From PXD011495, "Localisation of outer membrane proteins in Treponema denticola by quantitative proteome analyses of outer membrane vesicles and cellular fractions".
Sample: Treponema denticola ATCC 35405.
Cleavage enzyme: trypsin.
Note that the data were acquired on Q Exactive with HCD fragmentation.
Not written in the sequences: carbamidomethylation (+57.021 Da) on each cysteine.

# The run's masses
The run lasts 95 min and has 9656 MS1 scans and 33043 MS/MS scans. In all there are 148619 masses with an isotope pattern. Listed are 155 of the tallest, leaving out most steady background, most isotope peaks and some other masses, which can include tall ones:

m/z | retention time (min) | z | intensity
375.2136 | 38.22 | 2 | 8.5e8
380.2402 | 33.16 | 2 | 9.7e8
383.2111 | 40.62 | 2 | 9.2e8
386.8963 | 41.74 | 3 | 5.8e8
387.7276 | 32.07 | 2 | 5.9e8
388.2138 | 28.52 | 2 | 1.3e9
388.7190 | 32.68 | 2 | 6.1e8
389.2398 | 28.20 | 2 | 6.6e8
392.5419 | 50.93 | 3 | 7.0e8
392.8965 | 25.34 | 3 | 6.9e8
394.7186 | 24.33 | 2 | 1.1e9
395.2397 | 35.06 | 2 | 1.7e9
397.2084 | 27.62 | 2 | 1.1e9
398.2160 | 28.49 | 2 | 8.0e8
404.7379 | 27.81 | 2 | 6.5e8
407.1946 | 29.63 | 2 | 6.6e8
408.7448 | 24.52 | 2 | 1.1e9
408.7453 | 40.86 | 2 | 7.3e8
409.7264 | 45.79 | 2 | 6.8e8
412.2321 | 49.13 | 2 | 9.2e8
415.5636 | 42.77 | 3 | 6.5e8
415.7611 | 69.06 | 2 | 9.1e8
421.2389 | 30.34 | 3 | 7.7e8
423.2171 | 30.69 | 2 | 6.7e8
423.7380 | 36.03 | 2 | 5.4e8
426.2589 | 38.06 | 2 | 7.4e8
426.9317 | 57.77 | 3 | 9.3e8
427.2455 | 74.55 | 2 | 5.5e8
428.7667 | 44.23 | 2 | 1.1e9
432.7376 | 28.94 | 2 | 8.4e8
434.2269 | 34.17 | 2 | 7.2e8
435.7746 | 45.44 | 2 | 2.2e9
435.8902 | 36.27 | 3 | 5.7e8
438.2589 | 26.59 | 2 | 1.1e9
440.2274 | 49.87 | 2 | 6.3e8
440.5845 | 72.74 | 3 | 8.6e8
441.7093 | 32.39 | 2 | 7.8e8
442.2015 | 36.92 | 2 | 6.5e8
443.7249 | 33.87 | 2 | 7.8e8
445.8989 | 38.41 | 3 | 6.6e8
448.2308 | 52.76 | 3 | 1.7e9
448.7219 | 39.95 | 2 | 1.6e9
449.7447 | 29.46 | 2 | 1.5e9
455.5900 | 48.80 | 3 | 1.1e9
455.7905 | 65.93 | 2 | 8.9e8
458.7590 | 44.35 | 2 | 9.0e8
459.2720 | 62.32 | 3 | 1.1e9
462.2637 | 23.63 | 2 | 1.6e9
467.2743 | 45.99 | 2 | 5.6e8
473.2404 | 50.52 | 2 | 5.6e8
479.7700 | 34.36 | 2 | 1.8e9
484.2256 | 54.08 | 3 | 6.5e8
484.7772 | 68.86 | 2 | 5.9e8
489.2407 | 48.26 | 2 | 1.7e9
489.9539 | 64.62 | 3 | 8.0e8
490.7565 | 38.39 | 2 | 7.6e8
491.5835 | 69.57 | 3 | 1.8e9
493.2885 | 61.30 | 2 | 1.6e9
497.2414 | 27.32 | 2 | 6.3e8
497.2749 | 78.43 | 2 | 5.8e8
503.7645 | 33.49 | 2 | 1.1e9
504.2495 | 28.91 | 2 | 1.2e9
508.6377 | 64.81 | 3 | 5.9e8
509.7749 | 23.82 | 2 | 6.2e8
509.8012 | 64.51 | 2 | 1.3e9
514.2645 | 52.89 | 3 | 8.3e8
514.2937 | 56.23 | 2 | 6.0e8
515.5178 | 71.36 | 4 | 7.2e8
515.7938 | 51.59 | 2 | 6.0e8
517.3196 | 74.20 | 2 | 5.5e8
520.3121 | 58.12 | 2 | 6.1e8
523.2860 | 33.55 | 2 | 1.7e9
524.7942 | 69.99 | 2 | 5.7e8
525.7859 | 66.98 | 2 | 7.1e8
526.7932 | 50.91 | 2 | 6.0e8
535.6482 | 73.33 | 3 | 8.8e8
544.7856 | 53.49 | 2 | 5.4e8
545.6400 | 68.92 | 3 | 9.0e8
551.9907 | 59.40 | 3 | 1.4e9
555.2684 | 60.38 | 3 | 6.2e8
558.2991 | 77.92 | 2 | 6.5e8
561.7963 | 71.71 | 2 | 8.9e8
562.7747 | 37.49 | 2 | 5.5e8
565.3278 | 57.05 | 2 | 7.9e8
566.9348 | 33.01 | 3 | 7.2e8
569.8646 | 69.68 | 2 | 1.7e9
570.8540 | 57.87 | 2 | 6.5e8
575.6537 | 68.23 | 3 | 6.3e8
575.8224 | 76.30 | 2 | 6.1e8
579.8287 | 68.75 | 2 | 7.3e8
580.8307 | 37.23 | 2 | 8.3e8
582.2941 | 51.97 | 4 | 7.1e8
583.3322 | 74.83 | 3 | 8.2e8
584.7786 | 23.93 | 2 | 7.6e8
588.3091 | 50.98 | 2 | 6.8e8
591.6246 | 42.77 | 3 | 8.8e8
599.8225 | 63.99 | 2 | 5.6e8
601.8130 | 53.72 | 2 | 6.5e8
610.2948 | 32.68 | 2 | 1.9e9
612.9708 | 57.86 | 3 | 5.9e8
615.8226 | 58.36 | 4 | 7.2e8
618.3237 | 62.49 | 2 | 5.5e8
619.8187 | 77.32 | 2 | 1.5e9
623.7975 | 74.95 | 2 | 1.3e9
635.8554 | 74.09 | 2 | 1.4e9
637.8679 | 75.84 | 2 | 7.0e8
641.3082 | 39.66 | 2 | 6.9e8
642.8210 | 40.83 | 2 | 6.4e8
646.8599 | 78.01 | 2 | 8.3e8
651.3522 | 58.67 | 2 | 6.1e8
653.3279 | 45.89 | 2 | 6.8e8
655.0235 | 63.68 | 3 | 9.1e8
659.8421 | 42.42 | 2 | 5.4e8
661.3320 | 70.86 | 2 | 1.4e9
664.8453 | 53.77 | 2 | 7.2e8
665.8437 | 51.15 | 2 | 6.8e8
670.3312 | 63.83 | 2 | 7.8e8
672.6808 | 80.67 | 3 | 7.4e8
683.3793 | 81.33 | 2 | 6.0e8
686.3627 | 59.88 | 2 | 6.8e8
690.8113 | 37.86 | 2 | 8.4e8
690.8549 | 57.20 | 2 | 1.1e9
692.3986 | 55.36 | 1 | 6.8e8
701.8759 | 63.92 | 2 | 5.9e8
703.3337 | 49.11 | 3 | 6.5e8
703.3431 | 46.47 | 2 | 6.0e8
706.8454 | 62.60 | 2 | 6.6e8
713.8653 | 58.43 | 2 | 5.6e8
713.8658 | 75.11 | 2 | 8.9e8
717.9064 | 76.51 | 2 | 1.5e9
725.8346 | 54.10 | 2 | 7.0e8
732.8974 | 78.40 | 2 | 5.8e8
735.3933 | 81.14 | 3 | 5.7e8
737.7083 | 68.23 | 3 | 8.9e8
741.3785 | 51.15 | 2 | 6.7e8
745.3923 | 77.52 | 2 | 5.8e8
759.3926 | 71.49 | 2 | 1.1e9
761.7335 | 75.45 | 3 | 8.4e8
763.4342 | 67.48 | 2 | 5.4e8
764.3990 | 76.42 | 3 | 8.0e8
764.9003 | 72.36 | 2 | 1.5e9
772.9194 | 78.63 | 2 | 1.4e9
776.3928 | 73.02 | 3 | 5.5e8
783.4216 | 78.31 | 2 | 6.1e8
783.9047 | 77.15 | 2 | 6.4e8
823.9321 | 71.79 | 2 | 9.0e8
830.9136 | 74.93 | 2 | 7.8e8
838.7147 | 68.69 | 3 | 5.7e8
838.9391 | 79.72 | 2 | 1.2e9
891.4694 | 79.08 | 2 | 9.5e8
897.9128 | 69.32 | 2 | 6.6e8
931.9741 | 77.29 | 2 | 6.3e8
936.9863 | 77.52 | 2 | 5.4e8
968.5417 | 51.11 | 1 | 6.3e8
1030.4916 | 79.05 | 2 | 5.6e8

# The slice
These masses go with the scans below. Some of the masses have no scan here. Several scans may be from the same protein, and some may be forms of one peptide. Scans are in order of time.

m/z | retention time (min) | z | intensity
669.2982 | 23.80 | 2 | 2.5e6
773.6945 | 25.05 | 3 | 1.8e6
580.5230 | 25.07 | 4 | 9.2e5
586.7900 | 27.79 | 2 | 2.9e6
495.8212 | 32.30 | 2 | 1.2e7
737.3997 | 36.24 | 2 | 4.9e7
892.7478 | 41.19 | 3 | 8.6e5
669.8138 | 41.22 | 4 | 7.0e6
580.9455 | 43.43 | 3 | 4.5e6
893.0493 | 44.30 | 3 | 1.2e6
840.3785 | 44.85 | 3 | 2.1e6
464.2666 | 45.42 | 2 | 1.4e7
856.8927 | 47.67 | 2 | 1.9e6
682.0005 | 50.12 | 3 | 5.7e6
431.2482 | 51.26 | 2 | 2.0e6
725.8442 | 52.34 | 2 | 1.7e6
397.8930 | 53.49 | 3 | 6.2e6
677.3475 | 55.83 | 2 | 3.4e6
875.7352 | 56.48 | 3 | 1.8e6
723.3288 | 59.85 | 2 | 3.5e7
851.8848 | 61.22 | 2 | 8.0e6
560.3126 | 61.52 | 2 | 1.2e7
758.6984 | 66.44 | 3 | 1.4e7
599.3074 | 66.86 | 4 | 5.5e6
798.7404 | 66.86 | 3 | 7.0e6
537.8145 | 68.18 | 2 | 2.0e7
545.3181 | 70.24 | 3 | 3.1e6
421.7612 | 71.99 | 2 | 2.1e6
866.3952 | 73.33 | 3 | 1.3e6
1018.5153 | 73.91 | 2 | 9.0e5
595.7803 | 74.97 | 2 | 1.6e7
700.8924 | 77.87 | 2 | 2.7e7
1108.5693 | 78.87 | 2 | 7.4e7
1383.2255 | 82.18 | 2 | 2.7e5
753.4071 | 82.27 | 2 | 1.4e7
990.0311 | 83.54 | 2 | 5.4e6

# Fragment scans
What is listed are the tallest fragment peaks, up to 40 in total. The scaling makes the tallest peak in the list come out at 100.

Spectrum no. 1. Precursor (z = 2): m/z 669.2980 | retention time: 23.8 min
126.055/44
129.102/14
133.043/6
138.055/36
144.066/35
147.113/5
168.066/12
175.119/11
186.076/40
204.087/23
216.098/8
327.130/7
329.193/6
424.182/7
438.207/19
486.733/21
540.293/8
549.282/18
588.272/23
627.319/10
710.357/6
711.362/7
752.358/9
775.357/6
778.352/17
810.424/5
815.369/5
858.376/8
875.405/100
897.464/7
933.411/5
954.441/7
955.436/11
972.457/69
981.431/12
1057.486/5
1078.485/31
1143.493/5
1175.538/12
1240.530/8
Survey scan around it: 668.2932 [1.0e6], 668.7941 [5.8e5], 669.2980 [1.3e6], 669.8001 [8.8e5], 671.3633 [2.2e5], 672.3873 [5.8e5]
Interpretation: TNCSVM(ox)SPNPGR as its M+2 isotope
Assignment confidence: 65%
Peak identities: {"y1": 175.12, "y6": 627.32, "y5": 540.29, "b2": 216.10, "y7-CH4SO isotope": 711.36, "y3": 329.19, "imm C(cam)": 133.04, "y7-CH4SO": 710.36}

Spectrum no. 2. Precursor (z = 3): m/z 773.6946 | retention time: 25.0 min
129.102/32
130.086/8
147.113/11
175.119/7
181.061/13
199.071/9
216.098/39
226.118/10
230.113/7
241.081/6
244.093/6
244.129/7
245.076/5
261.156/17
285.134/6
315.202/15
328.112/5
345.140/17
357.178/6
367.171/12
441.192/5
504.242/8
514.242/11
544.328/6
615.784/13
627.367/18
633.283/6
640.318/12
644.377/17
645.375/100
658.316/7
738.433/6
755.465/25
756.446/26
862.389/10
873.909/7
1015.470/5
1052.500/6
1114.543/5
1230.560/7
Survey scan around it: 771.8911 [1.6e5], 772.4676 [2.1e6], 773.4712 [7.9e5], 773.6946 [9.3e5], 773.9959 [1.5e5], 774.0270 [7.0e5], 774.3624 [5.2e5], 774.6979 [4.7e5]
Interpretation: SQELDKREEDVQTQENENK
Assignment confidence: 99%
Peak identities: {"b2": 216.10, "y1-H2O": 129.10, "b3": 345.14, "y2": 261.16, "b10²⁺": 615.78, "y1": 147.11, "y7": 862.39, "b2-NH3": 199.07, "y1-NH3": 130.09, "y4": 504.24, "b10": 1230.56, "y2-NH3": 244.13, "y14²⁺": 873.91, "y5": 633.28, "y17²⁺": 1052.50, "b3-NH3": 328.11}

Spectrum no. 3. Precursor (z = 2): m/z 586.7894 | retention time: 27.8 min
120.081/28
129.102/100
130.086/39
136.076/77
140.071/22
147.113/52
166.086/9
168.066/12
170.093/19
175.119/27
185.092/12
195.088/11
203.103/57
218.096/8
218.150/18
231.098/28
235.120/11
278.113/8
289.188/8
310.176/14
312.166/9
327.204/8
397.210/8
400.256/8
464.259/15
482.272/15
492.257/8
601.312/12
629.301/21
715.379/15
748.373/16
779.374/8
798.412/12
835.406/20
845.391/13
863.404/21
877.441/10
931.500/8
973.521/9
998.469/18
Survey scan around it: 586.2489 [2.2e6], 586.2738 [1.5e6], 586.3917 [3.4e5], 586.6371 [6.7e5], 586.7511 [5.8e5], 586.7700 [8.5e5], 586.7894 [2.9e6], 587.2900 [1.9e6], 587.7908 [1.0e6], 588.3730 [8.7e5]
Interpretation: GRAENTFSYK
Assignment confidence: 90%
Peak identities: {"y1-H2O": 129.10, "imm Y": 136.08, "y1": 147.11, "y1-NH3": 130.09, "imm F": 120.08, "b8": 863.40, "b6": 629.30, "a8": 835.41, "y2": 310.18, "b8-H2O": 845.39, "y3": 397.21}

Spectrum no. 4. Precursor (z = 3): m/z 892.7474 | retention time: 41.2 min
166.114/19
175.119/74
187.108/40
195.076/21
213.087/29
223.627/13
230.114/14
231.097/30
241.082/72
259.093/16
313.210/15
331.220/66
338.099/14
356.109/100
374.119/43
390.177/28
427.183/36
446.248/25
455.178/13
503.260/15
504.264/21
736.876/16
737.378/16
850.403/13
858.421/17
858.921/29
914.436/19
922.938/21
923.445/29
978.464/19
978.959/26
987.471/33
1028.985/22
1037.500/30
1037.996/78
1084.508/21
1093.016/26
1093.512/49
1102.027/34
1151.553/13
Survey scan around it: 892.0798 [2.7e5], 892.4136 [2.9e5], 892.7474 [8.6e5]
Interpretation: EEDVQTQ(deam)ENENKQVAEELDDRR as its M+1 isotope
Assignment confidence: 45%
Next best: EEDVQTQENENKQVAEELDDRR as its M+2 isotope (confidence 20%); EEDVQTQEN(deam)ENKQVAEELDDRR as its M+1 isotope (confidence 10%)
Peak identities for the first candidate: {"b3-H2O": 356.11, "y17²⁺": 1038.00, "y1": 175.12, "b2-H2O": 241.08, "y2": 331.22, "y18-NH3²⁺": 1093.51, "b3": 374.12, "y18²⁺": 1102.03, "y16²⁺": 987.47, "a2": 231.10, "y15²⁺ isotope": 923.45, "y14²⁺ isotope": 858.92, "y16-NH3²⁺": 978.96, "y18-H2O²⁺": 1093.02, "y3": 446.25, "y17-H2O²⁺": 1028.99, "y15²⁺": 922.94, "y16-H2O²⁺": 978.46, "y7-H2O": 914.44, "y2²⁺": 166.11, "y14²⁺": 858.42, "y12²⁺ isotope": 737.38, "b2": 259.09, "y12²⁺": 736.88, "y2-H2O": 313.21, "QT internal": 230.11, "y3²⁺": 223.63, "b4-H2O": 455.18, "y19²⁺": 1151.55}

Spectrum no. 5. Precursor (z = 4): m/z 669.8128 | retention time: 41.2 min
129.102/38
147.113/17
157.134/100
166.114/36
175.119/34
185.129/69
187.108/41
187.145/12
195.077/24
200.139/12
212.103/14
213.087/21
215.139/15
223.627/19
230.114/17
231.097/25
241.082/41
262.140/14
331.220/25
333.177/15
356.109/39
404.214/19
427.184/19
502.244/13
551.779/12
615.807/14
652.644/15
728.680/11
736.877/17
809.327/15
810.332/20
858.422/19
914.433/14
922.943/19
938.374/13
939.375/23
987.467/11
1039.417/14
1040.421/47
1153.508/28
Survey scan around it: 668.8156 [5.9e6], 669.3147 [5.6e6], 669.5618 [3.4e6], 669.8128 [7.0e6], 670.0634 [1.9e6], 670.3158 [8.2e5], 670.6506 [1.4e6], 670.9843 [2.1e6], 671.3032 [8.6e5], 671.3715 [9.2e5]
Interpretation: EEDVQTQENENKQVAEELDDRR as its M+2 isotope
Assignment confidence: 85%
Peak identities: {"b2-H2O": 241.08, "b3-H2O": 356.11, "y2²⁺": 166.11, "y1": 175.12, "y2": 331.22, "a2": 231.10, "y15²⁺": 922.94, "y14²⁺": 858.42, "y3²⁺": 223.63, "y12²⁺": 736.88, "y7-H2O": 914.43, "y10²⁺": 615.81, "y8²⁺": 502.24, "y9²⁺": 551.78}

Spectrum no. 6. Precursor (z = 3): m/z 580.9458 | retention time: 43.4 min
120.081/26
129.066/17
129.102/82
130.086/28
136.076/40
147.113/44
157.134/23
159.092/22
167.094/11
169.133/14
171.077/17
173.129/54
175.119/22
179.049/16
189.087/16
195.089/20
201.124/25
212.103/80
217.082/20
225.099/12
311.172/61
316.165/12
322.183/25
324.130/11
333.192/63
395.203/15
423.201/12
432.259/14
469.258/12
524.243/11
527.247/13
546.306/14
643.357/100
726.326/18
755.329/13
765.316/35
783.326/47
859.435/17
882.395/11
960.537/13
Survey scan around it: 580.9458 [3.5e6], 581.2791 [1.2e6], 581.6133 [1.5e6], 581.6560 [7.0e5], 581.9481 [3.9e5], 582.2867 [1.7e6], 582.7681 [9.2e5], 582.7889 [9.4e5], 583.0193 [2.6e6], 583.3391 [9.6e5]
Interpretation: VEGHTDSGVTDPNVWK
Assignment confidence: 99%
Peak identities: {"y5": 643.36, "y1-H2O": 129.10, "b4²⁺": 212.10, "y2": 333.19, "PNV internal": 311.17, "b8": 783.33, "y1": 147.11, "b8-H2O": 765.32, "y1-NH3": 130.09, "a2": 201.12, "y5²⁺": 322.18, "imm W": 159.09, "GH internal": 195.09, "TD internal": 217.08, "y7": 859.44, "TD-CO internal": 189.09, "a4": 395.20, "y3": 432.26, "y4": 546.31, "a8": 755.33, "y2-NH3": 316.17, "b4": 423.20, "GH-CO internal": 167.09, "EGH internal": 324.13, "b5": 524.24, "b9": 882.40}

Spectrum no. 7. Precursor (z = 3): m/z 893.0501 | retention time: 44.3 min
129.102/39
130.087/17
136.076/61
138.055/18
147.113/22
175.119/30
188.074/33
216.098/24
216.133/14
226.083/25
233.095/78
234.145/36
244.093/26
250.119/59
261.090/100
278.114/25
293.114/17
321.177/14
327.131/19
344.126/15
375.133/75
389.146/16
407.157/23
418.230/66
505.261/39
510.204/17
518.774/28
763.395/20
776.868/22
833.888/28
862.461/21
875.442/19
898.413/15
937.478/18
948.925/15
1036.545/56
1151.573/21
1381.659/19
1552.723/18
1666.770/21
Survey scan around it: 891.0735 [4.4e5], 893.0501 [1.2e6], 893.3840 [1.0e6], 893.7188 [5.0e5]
Interpretation: MENYENTENGNTEDVRFESPSSK
Assignment confidence: 99%
Peak identities: {"b2": 261.09, "a2": 233.10, "b3": 375.13, "y4": 418.23, "imm Y": 136.08, "NY-CO internal": 250.12, "y9": 1036.55, "y1-H2O": 129.10, "y5": 505.26, "y2": 234.15, "y9²⁺": 518.77, "y15²⁺": 833.89, "EN internal": 244.09, "NY internal": 278.11, "EN-H2O internal": 226.08, "NT internal": 216.10, "ENY internal": 407.16, "y14²⁺": 776.87, "y1": 147.11, "y10": 1151.57, "y15": 1666.77, "y12": 1381.66, "y14": 1552.72, "y8": 937.48, "y1-NH3": 130.09, "YE internal": 293.11, "ENY-H2O internal": 389.15, "y16²⁺": 898.41, "y17²⁺": 948.93, "y2-H2O": 216.13, "y3": 321.18}

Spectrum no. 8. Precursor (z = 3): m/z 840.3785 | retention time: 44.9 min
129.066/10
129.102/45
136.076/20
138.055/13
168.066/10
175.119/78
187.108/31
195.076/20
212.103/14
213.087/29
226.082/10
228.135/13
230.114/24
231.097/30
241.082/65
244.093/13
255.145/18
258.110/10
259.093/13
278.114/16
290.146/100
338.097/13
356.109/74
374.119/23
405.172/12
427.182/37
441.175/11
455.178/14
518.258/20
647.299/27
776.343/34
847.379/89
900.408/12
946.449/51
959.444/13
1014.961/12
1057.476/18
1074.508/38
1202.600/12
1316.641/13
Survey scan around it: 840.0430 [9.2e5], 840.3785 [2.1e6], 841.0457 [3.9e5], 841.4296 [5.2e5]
Interpretation: EEDVQTQENENKQVAEELDDR as its M+1 isotope
Assignment confidence: 98%
Peak identities: {"y2": 290.15, "y7": 847.38, "y1": 175.12, "b3-H2O": 356.11, "b2-H2O": 241.08, "y8": 946.45, "y9": 1074.51, "y6": 776.34, "a2": 231.10, "y5": 647.30, "QT internal": 230.11, "b3": 374.12, "y4": 518.26, "b18²⁺": 1057.48, "QT-H2O internal": 212.10, "b4-H2O": 455.18, "VQ internal": 228.14, "y11": 1316.64, "EN internal": 244.09, "y16²⁺": 959.44, "b2": 259.09, "y3": 405.17, "y15-NH3²⁺": 900.41, "y10": 1202.60, "y17-NH3²⁺": 1014.96, "EN-H2O internal": 226.08, "QE internal": 258.11}

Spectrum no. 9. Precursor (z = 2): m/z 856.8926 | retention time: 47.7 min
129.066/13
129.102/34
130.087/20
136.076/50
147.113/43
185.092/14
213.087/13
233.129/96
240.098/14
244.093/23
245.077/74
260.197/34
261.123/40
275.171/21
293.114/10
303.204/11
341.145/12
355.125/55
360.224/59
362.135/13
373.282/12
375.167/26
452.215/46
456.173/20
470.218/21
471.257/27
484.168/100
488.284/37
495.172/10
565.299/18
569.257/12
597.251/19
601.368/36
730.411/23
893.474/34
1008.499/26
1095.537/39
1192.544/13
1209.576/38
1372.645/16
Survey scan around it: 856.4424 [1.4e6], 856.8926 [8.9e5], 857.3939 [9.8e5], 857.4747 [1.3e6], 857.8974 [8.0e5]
Interpretation: AGDPYNSDYEIQGGVK
Assignment confidence: 99%
Peak identities: {"PY-CO internal": 233.13, "y4": 360.22, "imm Y": 136.08, "y1": 147.11, "PY internal": 261.12, "y10": 1095.54, "y11": 1209.58, "y5": 488.28, "y6": 601.37, "y1-H2O": 129.10, "y8": 893.47, "y5-NH3": 471.26, "y9": 1008.50, "PYN internal": 375.17, "y7": 730.41, "b3": 244.09, "y1-NH3": 130.09, "y12": 1372.65, "DP-CO internal": 185.09, "DP internal": 213.09, "y11-NH3": 1192.54, "b2": 129.07, "b4": 341.15, "y3": 303.20, "SDYE internal": 495.17, "YE internal": 293.11}

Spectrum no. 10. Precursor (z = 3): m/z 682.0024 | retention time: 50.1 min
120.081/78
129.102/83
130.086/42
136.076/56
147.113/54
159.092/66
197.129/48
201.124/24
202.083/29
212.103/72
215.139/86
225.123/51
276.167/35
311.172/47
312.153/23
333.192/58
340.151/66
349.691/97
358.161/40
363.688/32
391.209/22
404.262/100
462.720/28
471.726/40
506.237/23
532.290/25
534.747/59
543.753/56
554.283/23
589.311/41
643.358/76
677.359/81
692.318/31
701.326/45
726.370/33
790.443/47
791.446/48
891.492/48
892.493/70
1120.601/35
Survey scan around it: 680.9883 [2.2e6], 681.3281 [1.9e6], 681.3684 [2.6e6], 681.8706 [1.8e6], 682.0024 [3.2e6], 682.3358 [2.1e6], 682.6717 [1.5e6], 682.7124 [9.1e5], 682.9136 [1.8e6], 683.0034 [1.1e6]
Relative to scan 6, the neutral mass is about 303.17 Da heavier. Shared peaks include that scan's y1, y2 and y5. Moved by the same mass, divided by the ion's charge: scan 6's b4 to 726.37 (b6 here), b4²⁺ to 363.69 (b6²⁺ here).
Interpretation: FRVEGHTDSGVTDPNVWK
Assignment confidence: 90%
Peak identities: {"y1-H2O": 129.10, "imm F": 120.08, "y5": 643.36, "imm W": 159.09, "b10-H2O²⁺": 534.75, "y2": 333.19, "b10²⁺": 543.75, "y1": 147.11, "PNV internal": 311.17, "b13²⁺": 701.33, "y1-NH3": 130.09, "b5": 589.31, "b8²⁺": 471.73, "b6": 726.37, "b6²⁺": 363.69, "b13-H2O²⁺": 692.32, "b8-H2O²⁺": 462.72, "b4": 532.29, "b9-H2O²⁺": 506.24}

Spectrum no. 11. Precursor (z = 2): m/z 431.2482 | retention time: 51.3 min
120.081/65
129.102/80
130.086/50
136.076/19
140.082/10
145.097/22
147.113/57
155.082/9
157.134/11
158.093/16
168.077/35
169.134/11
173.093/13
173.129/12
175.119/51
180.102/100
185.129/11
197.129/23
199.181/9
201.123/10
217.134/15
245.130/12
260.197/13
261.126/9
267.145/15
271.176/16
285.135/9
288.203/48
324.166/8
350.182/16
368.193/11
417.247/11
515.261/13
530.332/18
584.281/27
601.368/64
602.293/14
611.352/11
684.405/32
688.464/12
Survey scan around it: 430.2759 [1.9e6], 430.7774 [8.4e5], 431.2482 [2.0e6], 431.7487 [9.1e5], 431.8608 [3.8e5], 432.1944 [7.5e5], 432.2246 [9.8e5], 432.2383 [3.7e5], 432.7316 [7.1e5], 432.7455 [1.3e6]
Interpretation: LM(ox)ALELR
Assignment confidence: 99%
Peak identities: {"y5": 601.37, "y1": 175.12, "y2": 288.20, "y6-CH4SO": 684.41, "b2-CH4SO": 197.13, "y4": 530.33, "y1-NH3": 158.09, "y2-NH3": 271.18, "y3": 417.25, "b2": 261.13}

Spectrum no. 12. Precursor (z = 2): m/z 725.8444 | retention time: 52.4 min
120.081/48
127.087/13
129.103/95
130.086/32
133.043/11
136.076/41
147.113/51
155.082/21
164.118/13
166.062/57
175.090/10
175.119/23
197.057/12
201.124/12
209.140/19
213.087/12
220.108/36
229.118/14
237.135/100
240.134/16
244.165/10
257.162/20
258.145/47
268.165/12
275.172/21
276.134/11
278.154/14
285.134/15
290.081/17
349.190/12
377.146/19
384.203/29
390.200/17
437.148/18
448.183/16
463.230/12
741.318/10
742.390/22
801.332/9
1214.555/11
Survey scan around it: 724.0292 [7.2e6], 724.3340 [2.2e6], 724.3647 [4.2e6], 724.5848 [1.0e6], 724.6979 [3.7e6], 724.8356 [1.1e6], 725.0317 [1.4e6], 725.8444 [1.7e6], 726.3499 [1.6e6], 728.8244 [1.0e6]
Interpretation: VHFQCEFLDQK
Assignment confidence: 99%
Peak identities: {"b2": 237.14, "y1-H2O": 129.10, "y1": 147.11, "imm F": 120.08, "y2-NH3": 258.15, "y1-NH3": 130.09, "b3": 384.20, "y2": 275.17, "y2-H2O": 257.16, "a2": 209.14, "CEF internal": 437.15, "y3": 390.20, "y9": 1214.56, "imm C(cam)": 133.04, "b6": 801.33}

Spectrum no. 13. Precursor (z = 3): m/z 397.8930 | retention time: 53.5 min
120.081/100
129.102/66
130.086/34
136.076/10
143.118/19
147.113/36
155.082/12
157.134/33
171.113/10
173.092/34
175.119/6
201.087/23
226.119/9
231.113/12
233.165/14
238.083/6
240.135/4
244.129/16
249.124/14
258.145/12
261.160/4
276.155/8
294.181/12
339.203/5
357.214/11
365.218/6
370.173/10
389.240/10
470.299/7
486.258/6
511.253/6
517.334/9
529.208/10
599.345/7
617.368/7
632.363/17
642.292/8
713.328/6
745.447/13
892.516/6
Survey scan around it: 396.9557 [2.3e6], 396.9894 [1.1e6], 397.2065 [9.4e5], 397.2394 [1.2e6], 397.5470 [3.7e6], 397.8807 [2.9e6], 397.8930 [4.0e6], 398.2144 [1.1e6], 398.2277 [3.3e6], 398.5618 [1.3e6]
Interpretation: VAEFLDKIEK
Assignment confidence: 99%
Peak identities: {"imm F": 120.08, "y1-H2O": 129.10, "y1": 147.11, "y1-NH3": 130.09, "AE-CO internal": 173.09, "AE internal": 201.09, "a2": 143.12, "y5": 632.36, "DK internal": 244.13, "FL-CO internal": 233.17, "y6": 745.45, "y2-H2O": 258.15, "LDK internal": 357.21, "b2": 171.11, "y3": 389.24, "y4": 517.33, "y2": 276.16, "LDKI internal": 470.30, "y7": 892.52, "DKIE internal": 486.26, "FL internal": 261.16}

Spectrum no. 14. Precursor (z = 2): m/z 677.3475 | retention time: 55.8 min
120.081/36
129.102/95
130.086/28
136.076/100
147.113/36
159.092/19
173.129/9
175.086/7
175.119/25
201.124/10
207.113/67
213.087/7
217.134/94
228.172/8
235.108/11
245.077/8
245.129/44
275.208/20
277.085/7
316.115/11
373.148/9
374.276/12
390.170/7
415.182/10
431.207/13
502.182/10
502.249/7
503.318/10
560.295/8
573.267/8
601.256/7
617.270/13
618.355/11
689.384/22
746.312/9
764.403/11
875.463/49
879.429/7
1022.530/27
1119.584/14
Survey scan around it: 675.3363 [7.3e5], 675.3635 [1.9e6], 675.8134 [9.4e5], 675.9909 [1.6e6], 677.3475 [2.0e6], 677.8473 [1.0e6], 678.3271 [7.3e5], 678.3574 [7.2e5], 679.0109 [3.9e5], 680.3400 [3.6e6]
Interpretation: AYPFWADEVKK
Assignment confidence: 99%
Peak identities: {"imm Y": 136.08, "y1-H2O": 129.10, "PF-CO internal": 217.13, "a2": 207.11, "y7": 875.46, "PF internal": 245.13, "imm F": 120.08, "y1": 147.11, "y1-NH3": 130.09, "y8": 1022.53, "y6": 689.38, "y2": 275.21, "imm W": 159.09, "y9": 1119.58, "PFWAD internal": 617.27, "PFW internal": 431.21, "y3": 374.28, "ADE internal": 316.12, "b2": 235.11, "ADEV internal": 415.18, "y4": 503.32, "PFWADE internal": 746.31, "VK internal": 228.17, "DE internal": 245.08, "y9²⁺": 560.30, "PFWA internal": 502.25}

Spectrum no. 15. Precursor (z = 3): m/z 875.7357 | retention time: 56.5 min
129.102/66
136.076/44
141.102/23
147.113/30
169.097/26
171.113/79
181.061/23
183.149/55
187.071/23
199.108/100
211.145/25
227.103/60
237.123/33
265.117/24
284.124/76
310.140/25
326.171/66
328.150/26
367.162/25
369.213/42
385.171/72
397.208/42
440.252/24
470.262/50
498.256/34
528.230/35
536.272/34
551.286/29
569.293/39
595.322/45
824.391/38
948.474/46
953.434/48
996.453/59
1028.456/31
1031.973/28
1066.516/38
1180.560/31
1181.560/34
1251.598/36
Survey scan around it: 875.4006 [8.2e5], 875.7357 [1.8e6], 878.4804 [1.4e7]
Interpretation: TPEGIAPLDSDEM(ox)ANLENDRYEK as its M+2 isotope
Assignment confidence: 98%
Peak identities: {"b2": 199.11, "a2": 171.11, "PEG internal": 284.12, "b4": 385.17, "y1-H2O": 129.10, "PLD internal": 326.17, "PE internal": 227.10, "PL-CO internal": 183.15, "a5": 470.26, "y7": 953.43, "y4": 595.32, "imm Y": 136.08, "PEGI internal": 397.21, "b6": 569.29, "y6": 824.39, "y8": 1066.52, "y10": 1251.60, "PLDSD internal": 528.23, "y9 isotope": 1181.56, "b5": 498.26, "y9": 1180.56, "y1": 147.11, "b6-H2O": 551.29, "b3": 328.15, "AP internal": 169.10, "b4-H2O": 367.16, "b3-H2O": 310.14, "PL internal": 211.15, "AP-CO internal": 141.10, "EG internal": 187.07}

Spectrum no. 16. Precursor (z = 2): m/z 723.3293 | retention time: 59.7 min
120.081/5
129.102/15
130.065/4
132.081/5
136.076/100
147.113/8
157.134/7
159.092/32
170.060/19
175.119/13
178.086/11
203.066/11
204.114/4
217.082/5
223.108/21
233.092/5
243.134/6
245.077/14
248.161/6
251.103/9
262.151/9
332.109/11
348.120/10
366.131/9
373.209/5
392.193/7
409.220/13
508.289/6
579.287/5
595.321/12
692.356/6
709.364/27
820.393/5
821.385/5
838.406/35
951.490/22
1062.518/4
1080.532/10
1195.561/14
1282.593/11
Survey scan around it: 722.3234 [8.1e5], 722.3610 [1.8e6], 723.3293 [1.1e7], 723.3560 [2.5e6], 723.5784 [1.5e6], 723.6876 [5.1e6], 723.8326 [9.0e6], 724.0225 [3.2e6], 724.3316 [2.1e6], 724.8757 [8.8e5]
Interpretation: YSDELENSVFSR
Assignment confidence: 99%
Peak identities: {"imm Y": 136.08, "y7": 838.41, "y6": 709.36, "y8": 951.49, "a2": 223.11, "DE internal": 245.08, "y10": 1195.56, "y3": 409.22, "y1": 175.12, "y5": 595.32, "SDE internal": 332.11, "SD internal": 203.07, "y11": 1282.59, "y9": 1080.53, "b3-H2O": 348.12, "y2": 262.15, "b3": 366.13, "b2": 251.10, "y3-NH3": 392.19, "EL internal": 243.13, "y4": 508.29, "y7-H2O": 820.39, "y7-NH3": 821.39, "b2-H2O": 233.09, "imm F": 120.08, "DE-CO internal": 217.08, "y9-H2O": 1062.52}

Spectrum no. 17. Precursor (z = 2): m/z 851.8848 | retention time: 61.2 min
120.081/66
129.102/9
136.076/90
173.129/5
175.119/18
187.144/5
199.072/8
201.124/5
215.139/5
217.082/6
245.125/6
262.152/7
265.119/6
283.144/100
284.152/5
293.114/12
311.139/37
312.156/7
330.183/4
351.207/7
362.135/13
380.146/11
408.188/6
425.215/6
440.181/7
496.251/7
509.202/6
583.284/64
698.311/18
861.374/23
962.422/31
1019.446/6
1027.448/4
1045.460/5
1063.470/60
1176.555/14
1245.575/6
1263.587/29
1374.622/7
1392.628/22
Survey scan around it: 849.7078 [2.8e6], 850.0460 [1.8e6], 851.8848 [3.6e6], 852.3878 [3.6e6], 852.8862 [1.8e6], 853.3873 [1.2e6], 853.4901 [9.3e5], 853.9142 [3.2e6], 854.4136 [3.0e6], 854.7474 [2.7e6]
Interpretation: FYESLTTYDSAYSR
Assignment confidence: 99%
Peak identities: {"a2": 283.14, "imm Y": 136.08, "imm F": 120.08, "y5": 583.28, "y9": 1063.47, "b2": 311.14, "y8": 962.42, "y11": 1263.59, "y7": 861.37, "y12": 1392.63, "y1": 175.12, "y6": 698.31, "y10": 1176.56, "YES-H2O internal": 362.14, "YE internal": 293.11, "YES internal": 380.15, "ES-H2O internal": 199.07, "y2": 262.15, "y12-H2O": 1374.62, "y4": 496.25, "b3": 440.18, "TY internal": 265.12, "y3-NH3": 408.19, "y11-H2O": 1245.58, "ES internal": 217.08, "y3": 425.22, "y2-NH3": 245.13, "b4-H2O": 509.20, "LT-CO internal": 187.14, "LT internal": 215.14, "SL-CO internal": 173.13, "y9-H2O": 1045.46, "SL internal": 201.12}

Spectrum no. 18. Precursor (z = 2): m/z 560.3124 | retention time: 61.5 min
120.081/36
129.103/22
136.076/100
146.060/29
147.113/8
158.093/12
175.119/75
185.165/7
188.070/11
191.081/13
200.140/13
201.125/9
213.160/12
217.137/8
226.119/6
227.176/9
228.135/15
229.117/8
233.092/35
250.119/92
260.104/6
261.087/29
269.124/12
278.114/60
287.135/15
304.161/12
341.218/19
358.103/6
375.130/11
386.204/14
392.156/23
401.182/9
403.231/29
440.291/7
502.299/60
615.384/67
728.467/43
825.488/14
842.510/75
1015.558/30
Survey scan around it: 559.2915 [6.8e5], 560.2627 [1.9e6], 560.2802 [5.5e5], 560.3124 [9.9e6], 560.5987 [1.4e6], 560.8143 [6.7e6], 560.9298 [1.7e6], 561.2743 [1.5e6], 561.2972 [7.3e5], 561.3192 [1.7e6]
Interpretation: NYNLLVVER
Assignment confidence: 99%
Peak identities: {"imm Y": 136.08, "a2": 250.12, "y1": 175.12, "y7": 842.51, "y5": 615.38, "b2": 278.11, "y4": 502.30, "y6": 728.47, "b2-NH3": 261.09, "y3": 403.23, "b3": 392.16, "NLL internal": 341.22, "y2-NH3": 287.14, "NL internal": 228.14, "y7-NH3": 825.49, "y3-NH3": 386.20, "NL-CO internal": 200.14, "y2": 304.16, "LV internal": 213.16, "y1-NH3": 158.09, "b3-NH3": 375.13, "LL internal": 227.18, "VE-CO internal": 201.13, "VE internal": 229.12, "NLLV internal": 440.29, "LV-CO internal": 185.17, "b2-H2O": 260.10}

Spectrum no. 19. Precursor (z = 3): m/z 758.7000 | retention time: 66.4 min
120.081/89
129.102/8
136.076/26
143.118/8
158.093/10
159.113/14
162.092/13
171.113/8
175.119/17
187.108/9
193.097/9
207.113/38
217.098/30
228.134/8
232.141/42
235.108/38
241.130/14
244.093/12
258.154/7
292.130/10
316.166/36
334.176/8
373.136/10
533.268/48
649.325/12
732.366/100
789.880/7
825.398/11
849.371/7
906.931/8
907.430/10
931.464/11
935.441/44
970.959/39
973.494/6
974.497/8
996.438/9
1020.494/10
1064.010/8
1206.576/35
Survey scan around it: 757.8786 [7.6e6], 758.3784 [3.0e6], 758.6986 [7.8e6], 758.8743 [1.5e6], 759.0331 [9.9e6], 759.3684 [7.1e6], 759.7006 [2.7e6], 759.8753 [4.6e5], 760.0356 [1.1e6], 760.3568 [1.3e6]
Interpretation: FSVAGYADTRPIFSNDTAEGR
Assignment confidence: 99%
Peak identities: {"y13²⁺": 732.37, "imm F": 120.08, "y5": 533.27, "y17²⁺": 935.44, "y2": 232.14, "y18²⁺": 970.96, "b2": 235.11, "a2": 207.11, "b3-H2O": 316.17, "y11": 1206.58, "b2-H2O": 217.10, "imm Y": 136.08, "y1": 175.12, "SV-CO internal": 159.11, "y15²⁺": 825.40, "y16²⁺ isotope": 907.43, "AGY internal": 292.13, "y19²⁺": 1020.49, "y1-NH3": 158.09, "SV internal": 187.11, "y9": 996.44, "y16²⁺": 906.93, "VA internal": 171.11, "VAG internal": 228.13, "VA-CO internal": 143.12, "y20²⁺": 1064.01, "b3": 334.18, "y8": 849.37, "y14²⁺": 789.88, "TR internal": 258.15}

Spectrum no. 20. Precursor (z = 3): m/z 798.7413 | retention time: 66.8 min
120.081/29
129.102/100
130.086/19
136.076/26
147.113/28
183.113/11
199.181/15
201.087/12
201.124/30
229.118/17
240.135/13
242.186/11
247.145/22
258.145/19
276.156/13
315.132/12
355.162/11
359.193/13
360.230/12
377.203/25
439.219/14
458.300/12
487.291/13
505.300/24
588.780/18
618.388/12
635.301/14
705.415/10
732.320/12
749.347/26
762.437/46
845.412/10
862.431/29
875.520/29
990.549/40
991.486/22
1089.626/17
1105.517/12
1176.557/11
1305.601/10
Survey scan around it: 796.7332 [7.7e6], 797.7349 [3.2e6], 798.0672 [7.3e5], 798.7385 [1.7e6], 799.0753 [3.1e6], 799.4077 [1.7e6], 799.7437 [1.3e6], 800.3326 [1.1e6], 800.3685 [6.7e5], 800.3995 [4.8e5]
Interpretation: KTEEFNLENAEVDLGSLKTEK
Assignment confidence: 99%
Peak identities: {"y1-H2O": 129.10, "y7": 762.44, "y9": 990.55, "SL internal": 201.12, "imm F": 120.08, "b7": 862.43, "y8": 875.52, "y1": 147.11, "b6": 749.35, "y3": 377.20, "y4": 505.30, "y2-H2O": 258.15, "y1-NH3": 130.09, "b10²⁺": 588.78, "y10": 1089.63, "EV internal": 229.12, "b5": 635.30, "y2": 276.16, "b3": 359.19, "y4-H2O": 487.29, "AE internal": 201.09, "ENA internal": 315.13, "b9": 1105.52, "b6-NH3": 732.32, "y5": 618.39, "LK internal": 242.19, "SL-H2O internal": 183.11, "b10": 1176.56, "b11": 1305.60, "y6": 705.42}

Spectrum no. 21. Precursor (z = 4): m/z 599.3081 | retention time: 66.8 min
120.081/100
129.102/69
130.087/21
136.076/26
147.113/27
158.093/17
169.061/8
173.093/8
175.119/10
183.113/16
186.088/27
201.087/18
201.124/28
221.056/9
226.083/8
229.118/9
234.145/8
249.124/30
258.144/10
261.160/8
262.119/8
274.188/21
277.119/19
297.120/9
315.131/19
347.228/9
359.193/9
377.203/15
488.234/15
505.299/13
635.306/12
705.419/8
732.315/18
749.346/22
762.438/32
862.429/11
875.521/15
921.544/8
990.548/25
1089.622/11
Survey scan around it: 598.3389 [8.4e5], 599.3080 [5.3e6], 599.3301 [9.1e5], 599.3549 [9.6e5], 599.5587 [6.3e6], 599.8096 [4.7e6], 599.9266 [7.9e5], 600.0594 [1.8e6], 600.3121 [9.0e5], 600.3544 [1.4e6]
The same neutral mass as scan 20, at another charge and at about the same time. The peaks in common include scan 20's y1, y3, y4, y6, y7, y8, y9 and y10.
Interpretation: KTEEFNLENAEVDLGSLKTEK
Assignment confidence: 99%
Peak identities: {"imm F": 120.08, "y1-H2O": 129.10, "y7": 762.44, "EF-CO internal": 249.12, "SL internal": 201.12, "y1": 147.11, "NA internal": 186.09, "y9": 990.55, "b6": 749.35, "y1-NH3": 130.09, "ENA internal": 315.13, "EF internal": 277.12, "b6-NH3": 732.32, "AE internal": 201.09, "NA-CO internal": 158.09, "SL-H2O internal": 183.11, "b4": 488.23, "y3": 377.20, "y8": 875.52, "y4": 505.30, "b5": 635.31, "y10": 1089.62, "b7": 862.43, "y2-H2O": 258.14, "EV internal": 229.12, "ENA-H2O internal": 297.12, "b3": 359.19, "FN internal": 262.12, "AE-CO internal": 173.09, "y6": 705.42}

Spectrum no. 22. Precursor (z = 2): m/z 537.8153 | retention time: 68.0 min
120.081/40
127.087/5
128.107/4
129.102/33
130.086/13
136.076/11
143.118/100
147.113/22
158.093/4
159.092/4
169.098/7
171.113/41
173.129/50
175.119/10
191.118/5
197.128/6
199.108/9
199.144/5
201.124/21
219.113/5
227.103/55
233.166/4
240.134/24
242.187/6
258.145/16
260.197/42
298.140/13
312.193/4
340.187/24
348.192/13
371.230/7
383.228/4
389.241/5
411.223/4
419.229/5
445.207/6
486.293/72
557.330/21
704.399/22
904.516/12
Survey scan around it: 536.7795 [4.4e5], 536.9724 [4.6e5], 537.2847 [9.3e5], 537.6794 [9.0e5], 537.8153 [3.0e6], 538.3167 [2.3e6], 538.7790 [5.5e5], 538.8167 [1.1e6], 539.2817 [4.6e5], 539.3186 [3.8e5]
Interpretation: AVSLFAPEIK
Assignment confidence: 99%
Peak identities: {"a2": 143.12, "y4": 486.29, "PE internal": 227.10, "SL-CO internal": 173.13, "y2": 260.20, "b2": 171.11, "imm F": 120.08, "y1-H2O": 129.10, "PEI internal": 340.19, "b3-H2O": 240.13, "y6": 704.40, "y1": 147.11, "SL internal": 201.12, "y5": 557.33, "b3": 258.15, "y1-NH3": 130.09, "APE internal": 298.14, "SLF internal": 348.19, "y8": 904.52, "PE-CO internal": 199.11, "b4": 371.23, "AP internal": 169.10, "y2-H2O": 242.19, "FAPE internal": 445.21, "FA-CO internal": 191.12, "y3": 389.24, "SLFA internal": 419.23, "FA internal": 219.11, "APEI internal": 411.22}

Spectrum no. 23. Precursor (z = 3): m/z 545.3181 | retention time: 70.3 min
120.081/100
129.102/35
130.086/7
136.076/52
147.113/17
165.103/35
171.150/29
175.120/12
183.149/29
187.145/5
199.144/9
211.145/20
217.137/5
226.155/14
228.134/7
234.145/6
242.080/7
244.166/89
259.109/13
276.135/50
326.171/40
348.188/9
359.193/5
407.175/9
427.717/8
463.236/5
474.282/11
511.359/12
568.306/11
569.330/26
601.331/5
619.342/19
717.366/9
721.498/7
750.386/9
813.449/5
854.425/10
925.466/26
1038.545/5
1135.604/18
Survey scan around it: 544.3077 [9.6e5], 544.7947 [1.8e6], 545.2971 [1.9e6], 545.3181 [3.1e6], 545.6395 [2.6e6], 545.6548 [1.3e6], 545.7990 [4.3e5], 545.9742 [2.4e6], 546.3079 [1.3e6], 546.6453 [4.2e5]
Interpretation: unassigned

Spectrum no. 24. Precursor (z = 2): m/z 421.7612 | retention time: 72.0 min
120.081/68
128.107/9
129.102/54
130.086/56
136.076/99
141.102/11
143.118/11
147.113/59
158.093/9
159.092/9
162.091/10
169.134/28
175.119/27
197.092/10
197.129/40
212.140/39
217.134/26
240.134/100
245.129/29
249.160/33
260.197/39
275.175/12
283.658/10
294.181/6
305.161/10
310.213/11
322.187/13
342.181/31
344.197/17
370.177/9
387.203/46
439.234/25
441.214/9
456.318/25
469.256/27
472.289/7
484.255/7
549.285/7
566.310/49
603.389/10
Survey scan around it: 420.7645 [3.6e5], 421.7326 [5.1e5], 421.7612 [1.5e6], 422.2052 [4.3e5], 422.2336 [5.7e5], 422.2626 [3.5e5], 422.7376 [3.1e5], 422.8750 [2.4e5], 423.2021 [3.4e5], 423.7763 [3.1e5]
Interpretation: (+26)-VNFPVIK
Assignment confidence: 90%
Peak identities: {"b2": 240.13, "imm F": 120.08, "y1": 147.11, "y1-NH3": 130.09, "y1-H2O": 129.10, "b3": 387.20, "PV internal": 197.13, "y2": 260.20, "a2": 212.14, "FP internal": 245.13, "PV-CO internal": 169.13, "FP-CO internal": 217.13, "y4": 456.32, "FPV internal": 344.20, "PVI internal": 310.21, "y5": 603.39, "b3-NH3": 370.18, "b4": 484.26}

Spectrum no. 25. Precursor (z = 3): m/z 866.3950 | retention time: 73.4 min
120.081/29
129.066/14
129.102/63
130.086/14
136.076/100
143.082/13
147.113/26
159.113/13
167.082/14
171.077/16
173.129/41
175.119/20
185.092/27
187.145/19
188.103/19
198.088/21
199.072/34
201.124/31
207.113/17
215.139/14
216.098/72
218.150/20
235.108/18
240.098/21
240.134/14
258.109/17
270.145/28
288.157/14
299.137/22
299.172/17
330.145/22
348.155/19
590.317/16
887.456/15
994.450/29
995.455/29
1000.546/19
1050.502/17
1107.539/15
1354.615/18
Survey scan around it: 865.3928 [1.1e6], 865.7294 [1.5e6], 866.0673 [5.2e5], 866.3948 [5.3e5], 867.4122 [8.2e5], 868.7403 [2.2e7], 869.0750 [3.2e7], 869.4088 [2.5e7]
Interpretation: NTTPSYYTEEGMLISAMDEKDAK as its M+3 isotope
Assignment confidence: 90%
Peak identities: {"imm Y": 136.08, "b2": 216.10, "y1-H2O": 129.10, "b2-NH3": 199.07, "y2-NH3": 201.12, "y9 isotope": 995.46, "y9": 994.45, "PS internal": 185.09, "y1": 147.11, "PSY-H2O internal": 330.15, "b3-H2O": 299.14, "b2-H2O": 198.09, "y2": 218.15, "PSY internal": 348.16, "a2": 188.10, "y5": 590.32, "y10": 1107.54, "y1-NH3": 130.09, "PS-H2O internal": 167.08}

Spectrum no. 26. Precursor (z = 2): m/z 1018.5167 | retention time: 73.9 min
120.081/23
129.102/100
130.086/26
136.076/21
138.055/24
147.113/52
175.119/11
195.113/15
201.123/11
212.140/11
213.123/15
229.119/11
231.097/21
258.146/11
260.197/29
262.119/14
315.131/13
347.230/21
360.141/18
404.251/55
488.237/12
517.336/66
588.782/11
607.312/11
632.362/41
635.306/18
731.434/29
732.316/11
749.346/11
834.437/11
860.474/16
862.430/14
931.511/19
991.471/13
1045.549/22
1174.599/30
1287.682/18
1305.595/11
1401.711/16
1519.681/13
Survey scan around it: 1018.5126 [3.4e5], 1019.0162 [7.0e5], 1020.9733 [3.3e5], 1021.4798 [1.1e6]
Against scan 20, the neutral mass is about 358.18 Da lighter. The peaks in common include that scan's b5, b6, b7, b10²⁺, b11 and y1. Shifted by that mass: scan 20's y5 to 260.20 (y2 here), y6 to 347.23 (y3 here), y7 to 404.25 (y4 here), y8 to 517.34 (y5 here), y9 to 632.36 (y6 here).
Interpretation: KTEEFNLENAEVDLGSLK
Assignment confidence: 99%
Peak identities: {"y1-H2O": 129.10, "y5": 517.34, "y4": 404.25, "y1": 147.11, "y6": 632.36, "y11": 1174.60, "y2": 260.20, "y7": 731.43, "y1-NH3": 130.09, "imm F": 120.08, "y10": 1045.55, "TE internal": 231.10, "y3": 347.23, "y9": 931.51, "y12": 1287.68, "b5": 635.31, "TEE internal": 360.14, "y8": 860.47, "y13": 1401.71, "b2-NH3": 213.12, "b7": 862.43, "FN internal": 262.12, "b13": 1519.68, "ENA internal": 315.13, "b8": 991.47, "b4": 488.24, "b11": 1305.60, "LGS internal": 258.15, "b2-H2O": 212.14, "b10²⁺": 588.78, "a7": 834.44, "SL internal": 201.12, "EV internal": 229.12, "b6-NH3": 732.32, "a5": 607.31, "b6": 749.35}

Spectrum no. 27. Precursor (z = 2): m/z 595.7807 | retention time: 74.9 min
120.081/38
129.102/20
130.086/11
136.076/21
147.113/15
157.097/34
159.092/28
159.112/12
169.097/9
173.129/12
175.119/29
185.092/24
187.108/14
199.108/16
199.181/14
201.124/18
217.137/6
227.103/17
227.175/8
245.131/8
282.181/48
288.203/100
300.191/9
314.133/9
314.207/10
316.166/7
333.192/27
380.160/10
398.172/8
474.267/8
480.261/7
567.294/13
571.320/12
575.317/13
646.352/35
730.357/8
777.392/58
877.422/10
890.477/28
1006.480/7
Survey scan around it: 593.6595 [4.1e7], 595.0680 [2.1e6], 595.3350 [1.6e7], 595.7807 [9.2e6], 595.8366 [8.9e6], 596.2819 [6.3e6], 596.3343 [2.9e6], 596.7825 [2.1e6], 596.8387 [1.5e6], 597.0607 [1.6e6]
Interpretation: SPEFYSFWK
Assignment confidence: 99%
Peak identities: {"imm F": 120.08, "a2": 157.10, "imm W": 159.09, "y2": 333.19, "b2": 185.09, "imm Y": 136.08, "y1-H2O": 129.10, "y1": 147.11, "y4": 567.29, "y1-NH3": 130.09, "y6": 877.42, "FYS-H2O internal": 380.16, "b3": 314.13, "FYS internal": 398.17, "y5": 730.36, "y2-NH3": 316.17, "y3": 480.26}

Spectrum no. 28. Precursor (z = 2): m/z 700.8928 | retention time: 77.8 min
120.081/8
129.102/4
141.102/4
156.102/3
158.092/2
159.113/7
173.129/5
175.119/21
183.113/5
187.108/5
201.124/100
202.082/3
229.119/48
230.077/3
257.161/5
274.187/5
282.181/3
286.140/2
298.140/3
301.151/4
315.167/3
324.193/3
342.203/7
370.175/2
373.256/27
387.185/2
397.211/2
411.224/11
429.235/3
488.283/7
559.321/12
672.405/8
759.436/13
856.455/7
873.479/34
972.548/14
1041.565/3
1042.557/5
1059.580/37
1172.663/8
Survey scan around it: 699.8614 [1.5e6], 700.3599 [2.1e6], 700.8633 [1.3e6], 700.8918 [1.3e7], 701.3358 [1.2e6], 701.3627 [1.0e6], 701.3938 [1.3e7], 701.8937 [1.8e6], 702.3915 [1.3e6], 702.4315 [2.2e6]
Interpretation: DIISVNSLADVVR
Assignment confidence: 99%
Peak identities: {"a2": 201.12, "b2": 229.12, "y10": 1059.58, "y8": 873.48, "y3": 373.26, "y1": 175.12, "y9": 972.55, "y7": 759.44, "y5": 559.32, "b4-H2O": 411.22, "y11": 1172.66, "y6": 672.41, "y8-NH3": 856.46, "SV-CO internal": 159.11, "b3": 342.20, "y4": 488.28, "y2": 274.19, "y10-NH3": 1042.56, "SV internal": 187.11, "y2-NH3": 257.16, "SVN internal": 301.15, "NS internal": 202.08, "NSL internal": 315.17, "y10-H2O": 1041.57, "b4": 429.24, "b3-H2O": 324.19, "ADV internal": 286.14, "SLAD internal": 387.19, "y1-NH3": 158.09}

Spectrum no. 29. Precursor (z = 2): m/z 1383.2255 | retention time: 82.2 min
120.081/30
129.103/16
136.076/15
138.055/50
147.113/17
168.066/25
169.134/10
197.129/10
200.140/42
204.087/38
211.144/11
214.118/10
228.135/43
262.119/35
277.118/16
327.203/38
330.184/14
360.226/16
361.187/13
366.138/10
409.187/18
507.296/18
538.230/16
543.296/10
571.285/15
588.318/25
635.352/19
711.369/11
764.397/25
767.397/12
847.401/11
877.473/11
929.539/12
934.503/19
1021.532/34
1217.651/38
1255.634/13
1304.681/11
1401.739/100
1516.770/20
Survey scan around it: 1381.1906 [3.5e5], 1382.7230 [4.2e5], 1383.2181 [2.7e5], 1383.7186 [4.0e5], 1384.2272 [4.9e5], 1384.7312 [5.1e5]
Interpretation: NLVNFFELSALDPSPVSGLEQFNVK as its M+1 isotope
Assignment confidence: 90%
Peak identities: {"y13": 1401.74, "b2": 228.14, "a2": 200.14, "b3": 327.20, "y11": 1217.65, "NF internal": 262.12, "y9": 1021.53, "imm F": 120.08, "y6": 764.40, "b5": 588.32, "y14": 1516.77, "y5": 635.35, "y8": 934.50, "y4": 507.30, "NFF internal": 409.19, "y1": 147.11, "NFFE internal": 538.23, "y1-H2O": 129.10, "y3": 360.23, "FE internal": 277.12, "b5-NH3": 571.29, "VNF internal": 361.19, "b7-NH3": 847.40, "y7": 877.47, "y12": 1304.68, "PV internal": 197.13, "VN internal": 214.12, "PV-CO internal": 169.13}

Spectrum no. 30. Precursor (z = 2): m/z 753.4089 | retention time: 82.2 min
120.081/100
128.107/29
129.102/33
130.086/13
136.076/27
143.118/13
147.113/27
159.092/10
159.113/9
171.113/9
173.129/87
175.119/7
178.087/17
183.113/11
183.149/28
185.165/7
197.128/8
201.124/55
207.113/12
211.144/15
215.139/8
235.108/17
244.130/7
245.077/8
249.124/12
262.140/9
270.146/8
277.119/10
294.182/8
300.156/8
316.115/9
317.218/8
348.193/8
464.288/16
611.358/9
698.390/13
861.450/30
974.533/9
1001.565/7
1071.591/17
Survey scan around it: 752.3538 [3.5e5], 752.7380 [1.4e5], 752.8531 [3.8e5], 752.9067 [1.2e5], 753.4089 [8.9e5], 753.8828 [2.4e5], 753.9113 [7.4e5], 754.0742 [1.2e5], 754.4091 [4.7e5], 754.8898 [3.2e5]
Interpretation: SLFSPIYSFFGLK
Assignment confidence: 99%
Peak identities: {"imm F": 120.08, "a2": 173.13, "b2": 201.12, "y1-H2O": 129.10, "y7": 861.45, "PI-CO internal": 183.15, "imm Y": 136.08, "y1": 147.11, "y9": 1071.59, "FS internal": 235.11, "y4": 464.29, "PI internal": 211.14, "GL-CO internal": 143.12, "y1-NH3": 130.09, "y6": 698.39, "FS-CO internal": 207.11, "b2-H2O": 183.11, "y5": 611.36, "GL internal": 171.11, "y8": 974.53, "y3": 317.22, "b3": 348.19}

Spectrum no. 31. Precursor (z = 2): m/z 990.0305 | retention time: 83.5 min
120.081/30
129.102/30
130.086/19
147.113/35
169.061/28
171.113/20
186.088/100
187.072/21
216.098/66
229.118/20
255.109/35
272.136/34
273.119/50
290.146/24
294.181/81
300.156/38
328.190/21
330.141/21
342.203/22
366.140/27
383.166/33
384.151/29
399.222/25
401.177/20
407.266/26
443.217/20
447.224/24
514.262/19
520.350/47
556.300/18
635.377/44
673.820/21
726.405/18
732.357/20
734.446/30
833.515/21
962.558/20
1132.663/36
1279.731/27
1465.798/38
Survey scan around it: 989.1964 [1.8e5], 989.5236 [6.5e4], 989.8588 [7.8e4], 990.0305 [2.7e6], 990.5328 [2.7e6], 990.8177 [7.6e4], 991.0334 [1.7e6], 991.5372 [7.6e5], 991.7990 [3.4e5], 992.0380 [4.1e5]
Interpretation: ANSQLGEFGLEVVDLIFK
Assignment confidence: 99%
Peak identities: {"b2": 186.09, "y2": 294.18, "SQ internal": 216.10, "b3": 273.12, "y4": 520.35, "y5": 635.38, "y13": 1465.80, "LGE internal": 300.16, "y10": 1132.66, "y1": 147.11, "b3-H2O": 255.11, "b4-H2O": 383.17, "y1-H2O": 129.10, "imm F": 120.08, "y6": 734.45, "b4-NH3": 384.15, "b2-NH3": 169.06, "y11": 1279.73, "y3": 407.27, "GLEV internal": 399.22, "LGEF internal": 447.22, "LEV internal": 342.20, "EVV internal": 328.19, "y7": 833.52, "NSQ internal": 330.14, "GE internal": 187.07, "EVVD internal": 443.22, "EV internal": 229.12, "b4": 401.18, "y8": 962.56, "LG internal": 171.11, "y1-NH3": 130.09, "b5": 514.26}

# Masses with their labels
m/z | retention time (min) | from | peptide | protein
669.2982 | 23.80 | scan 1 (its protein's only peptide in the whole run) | TNCSVM(ox)SPNPGR as its M+2 isotope (uncertain) | (R)-2-hydroxyglutaryl-CoA dehydratase, beta subunit, putative (Q73QQ1), if the peptide is right (rests on one peptide)
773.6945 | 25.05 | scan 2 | SQELDKREEDVQTQENENK | Flagellar protein FlbB (Q73N22)
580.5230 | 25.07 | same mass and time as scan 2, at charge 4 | SQELDKREEDVQTQENENK | Flagellar protein FlbB (Q73N22)
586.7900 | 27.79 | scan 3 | GRAENTFSYK | Hydrolase, alpha/beta fold family (Q73QV0)
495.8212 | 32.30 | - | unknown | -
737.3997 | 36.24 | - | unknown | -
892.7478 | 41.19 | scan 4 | EEDVQTQ(deam)ENENKQVAEELDDRR as its M+1 isotope (only a guess) | Flagellar protein FlbB (Q73N22), if the peptide is right
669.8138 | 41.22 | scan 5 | EEDVQTQENENKQVAEELDDRR as its M+2 isotope | Flagellar protein FlbB (Q73N22)
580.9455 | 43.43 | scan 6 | VEGHTDSGVTDPNVWK | motB
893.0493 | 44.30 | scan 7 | MENYENTENGNTEDVRFESPSSK | Protein HflC (Q73N23)
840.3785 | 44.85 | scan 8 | EEDVQTQENENKQVAEELDDR as its M+1 isotope | Flagellar protein FlbB (Q73N22)
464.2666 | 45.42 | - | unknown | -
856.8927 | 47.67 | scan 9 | AGDPYNSDYEIQGGVK | PilZ domain-containing protein (Q73N38)
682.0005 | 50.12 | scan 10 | FRVEGHTDSGVTDPNVWK | motB
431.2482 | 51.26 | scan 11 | LM(ox)ALELR | Flagellar protein FlbB (Q73N22)
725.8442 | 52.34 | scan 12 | VHFQCEFLDQK | PilZ domain-containing protein (Q73N38)
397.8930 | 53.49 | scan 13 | VAEFLDKIEK | Hydrolase, alpha/beta fold family (Q73QV0)
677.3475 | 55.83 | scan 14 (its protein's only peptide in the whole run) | AYPFWADEVKK | (R)-2-hydroxyglutaryl-CoA dehydratase, beta subunit, putative (Q73QQ1) (rests on one peptide)
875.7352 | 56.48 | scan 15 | TPEGIAPLDSDEM(ox)ANLENDRYEK as its M+2 isotope | Flagellar protein FlbB (Q73N22)
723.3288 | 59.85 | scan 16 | YSDELENSVFSR | Protein HflC (Q73N23)
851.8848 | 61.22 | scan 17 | FYESLTTYDSAYSR | Protein HflC (Q73N23)
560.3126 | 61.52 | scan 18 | NYNLLVVER | Flagellar protein FlbB (Q73N22)
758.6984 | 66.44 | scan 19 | FSVAGYADTRPIFSNDTAEGR | motB
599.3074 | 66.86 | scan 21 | KTEEFNLENAEVDLGSLKTEK | Protein HflC (Q73N23)
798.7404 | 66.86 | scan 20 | KTEEFNLENAEVDLGSLKTEK | Protein HflC (Q73N23)
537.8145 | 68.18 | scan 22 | AVSLFAPEIK | motB
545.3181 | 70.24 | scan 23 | unknown | -
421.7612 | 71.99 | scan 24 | (+26)-VNFPVIK | Protein HflC (Q73N23)
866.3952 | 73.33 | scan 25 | NTTPSYYTEEGMLISAMDEKDAK as its M+3 isotope | Hydrolase, alpha/beta fold family (Q73QV0)
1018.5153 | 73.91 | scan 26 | KTEEFNLENAEVDLGSLK | Protein HflC (Q73N23)
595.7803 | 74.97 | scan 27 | SPEFYSFWK | Protein HflC (Q73N23)
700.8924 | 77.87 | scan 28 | DIISVNSLADVVR | Protein HflC (Q73N23)
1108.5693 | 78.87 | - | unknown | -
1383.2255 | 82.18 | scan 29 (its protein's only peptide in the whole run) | NLVNFFELSALDPSPVSGLEQFNVK as its M+1 isotope | (R)-2-hydroxyglutaryl-CoA dehydratase, beta subunit, putative (Q73QQ1) (rests on one peptide)
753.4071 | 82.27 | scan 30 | SLFSPIYSFFGLK | Flagellar protein FlbB (Q73N22)
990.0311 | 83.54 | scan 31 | ANSQLGEFGLEVVDLIFK | Protein HflC (Q73N23)

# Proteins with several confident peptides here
- Scans 2, 5, 8, 11, 15, 18 and 30: 7 peptides of Flagellar protein FlbB (TDE_1334, Q73N22). These scans cover residues 46-81, 83-118 and 127-135 of its 216 residues. Scan 4 may belong here too.
- Scans 3, 13 and 25: 3 peptides of Hydrolase, alpha/beta fold family (TDE_0343, Q73QV0). These scans cover residues 172-181, 308-330 and 363-372 of its 372 residues.
- Scans 6, 10, 19 and 22: 4 peptides of Flagellar motor rotation protein B (motB, F7ITV4). These scans cover residues 94-103, 159-176 and 203-223 of its 239 residues.
- Scans 7, 16, 17, 20, 21, 24, 26, 27, 28 and 31: 9 peptides of Protein HflC (TDE_1333, Q73N23). These scans cover residues 1-23, 134-147, 158-170, 180-207, 221-238, 242-253 and 317-325 of its 354 residues.
- Scans 9 and 12: 2 peptides of PilZ domain-containing protein (TDE_1318, Q73N38). These scans cover residues 237-252 and 308-318 of its 384 residues.
- Scans 14 and 29: 2 peptides of (R)-2-hydroxyglutaryl-CoA dehydratase, beta subunit, putative (TDE_0392, Q73QQ1). These scans cover residues 137-147 and 178-202 of its 392 residues. Scan 1 may belong here too.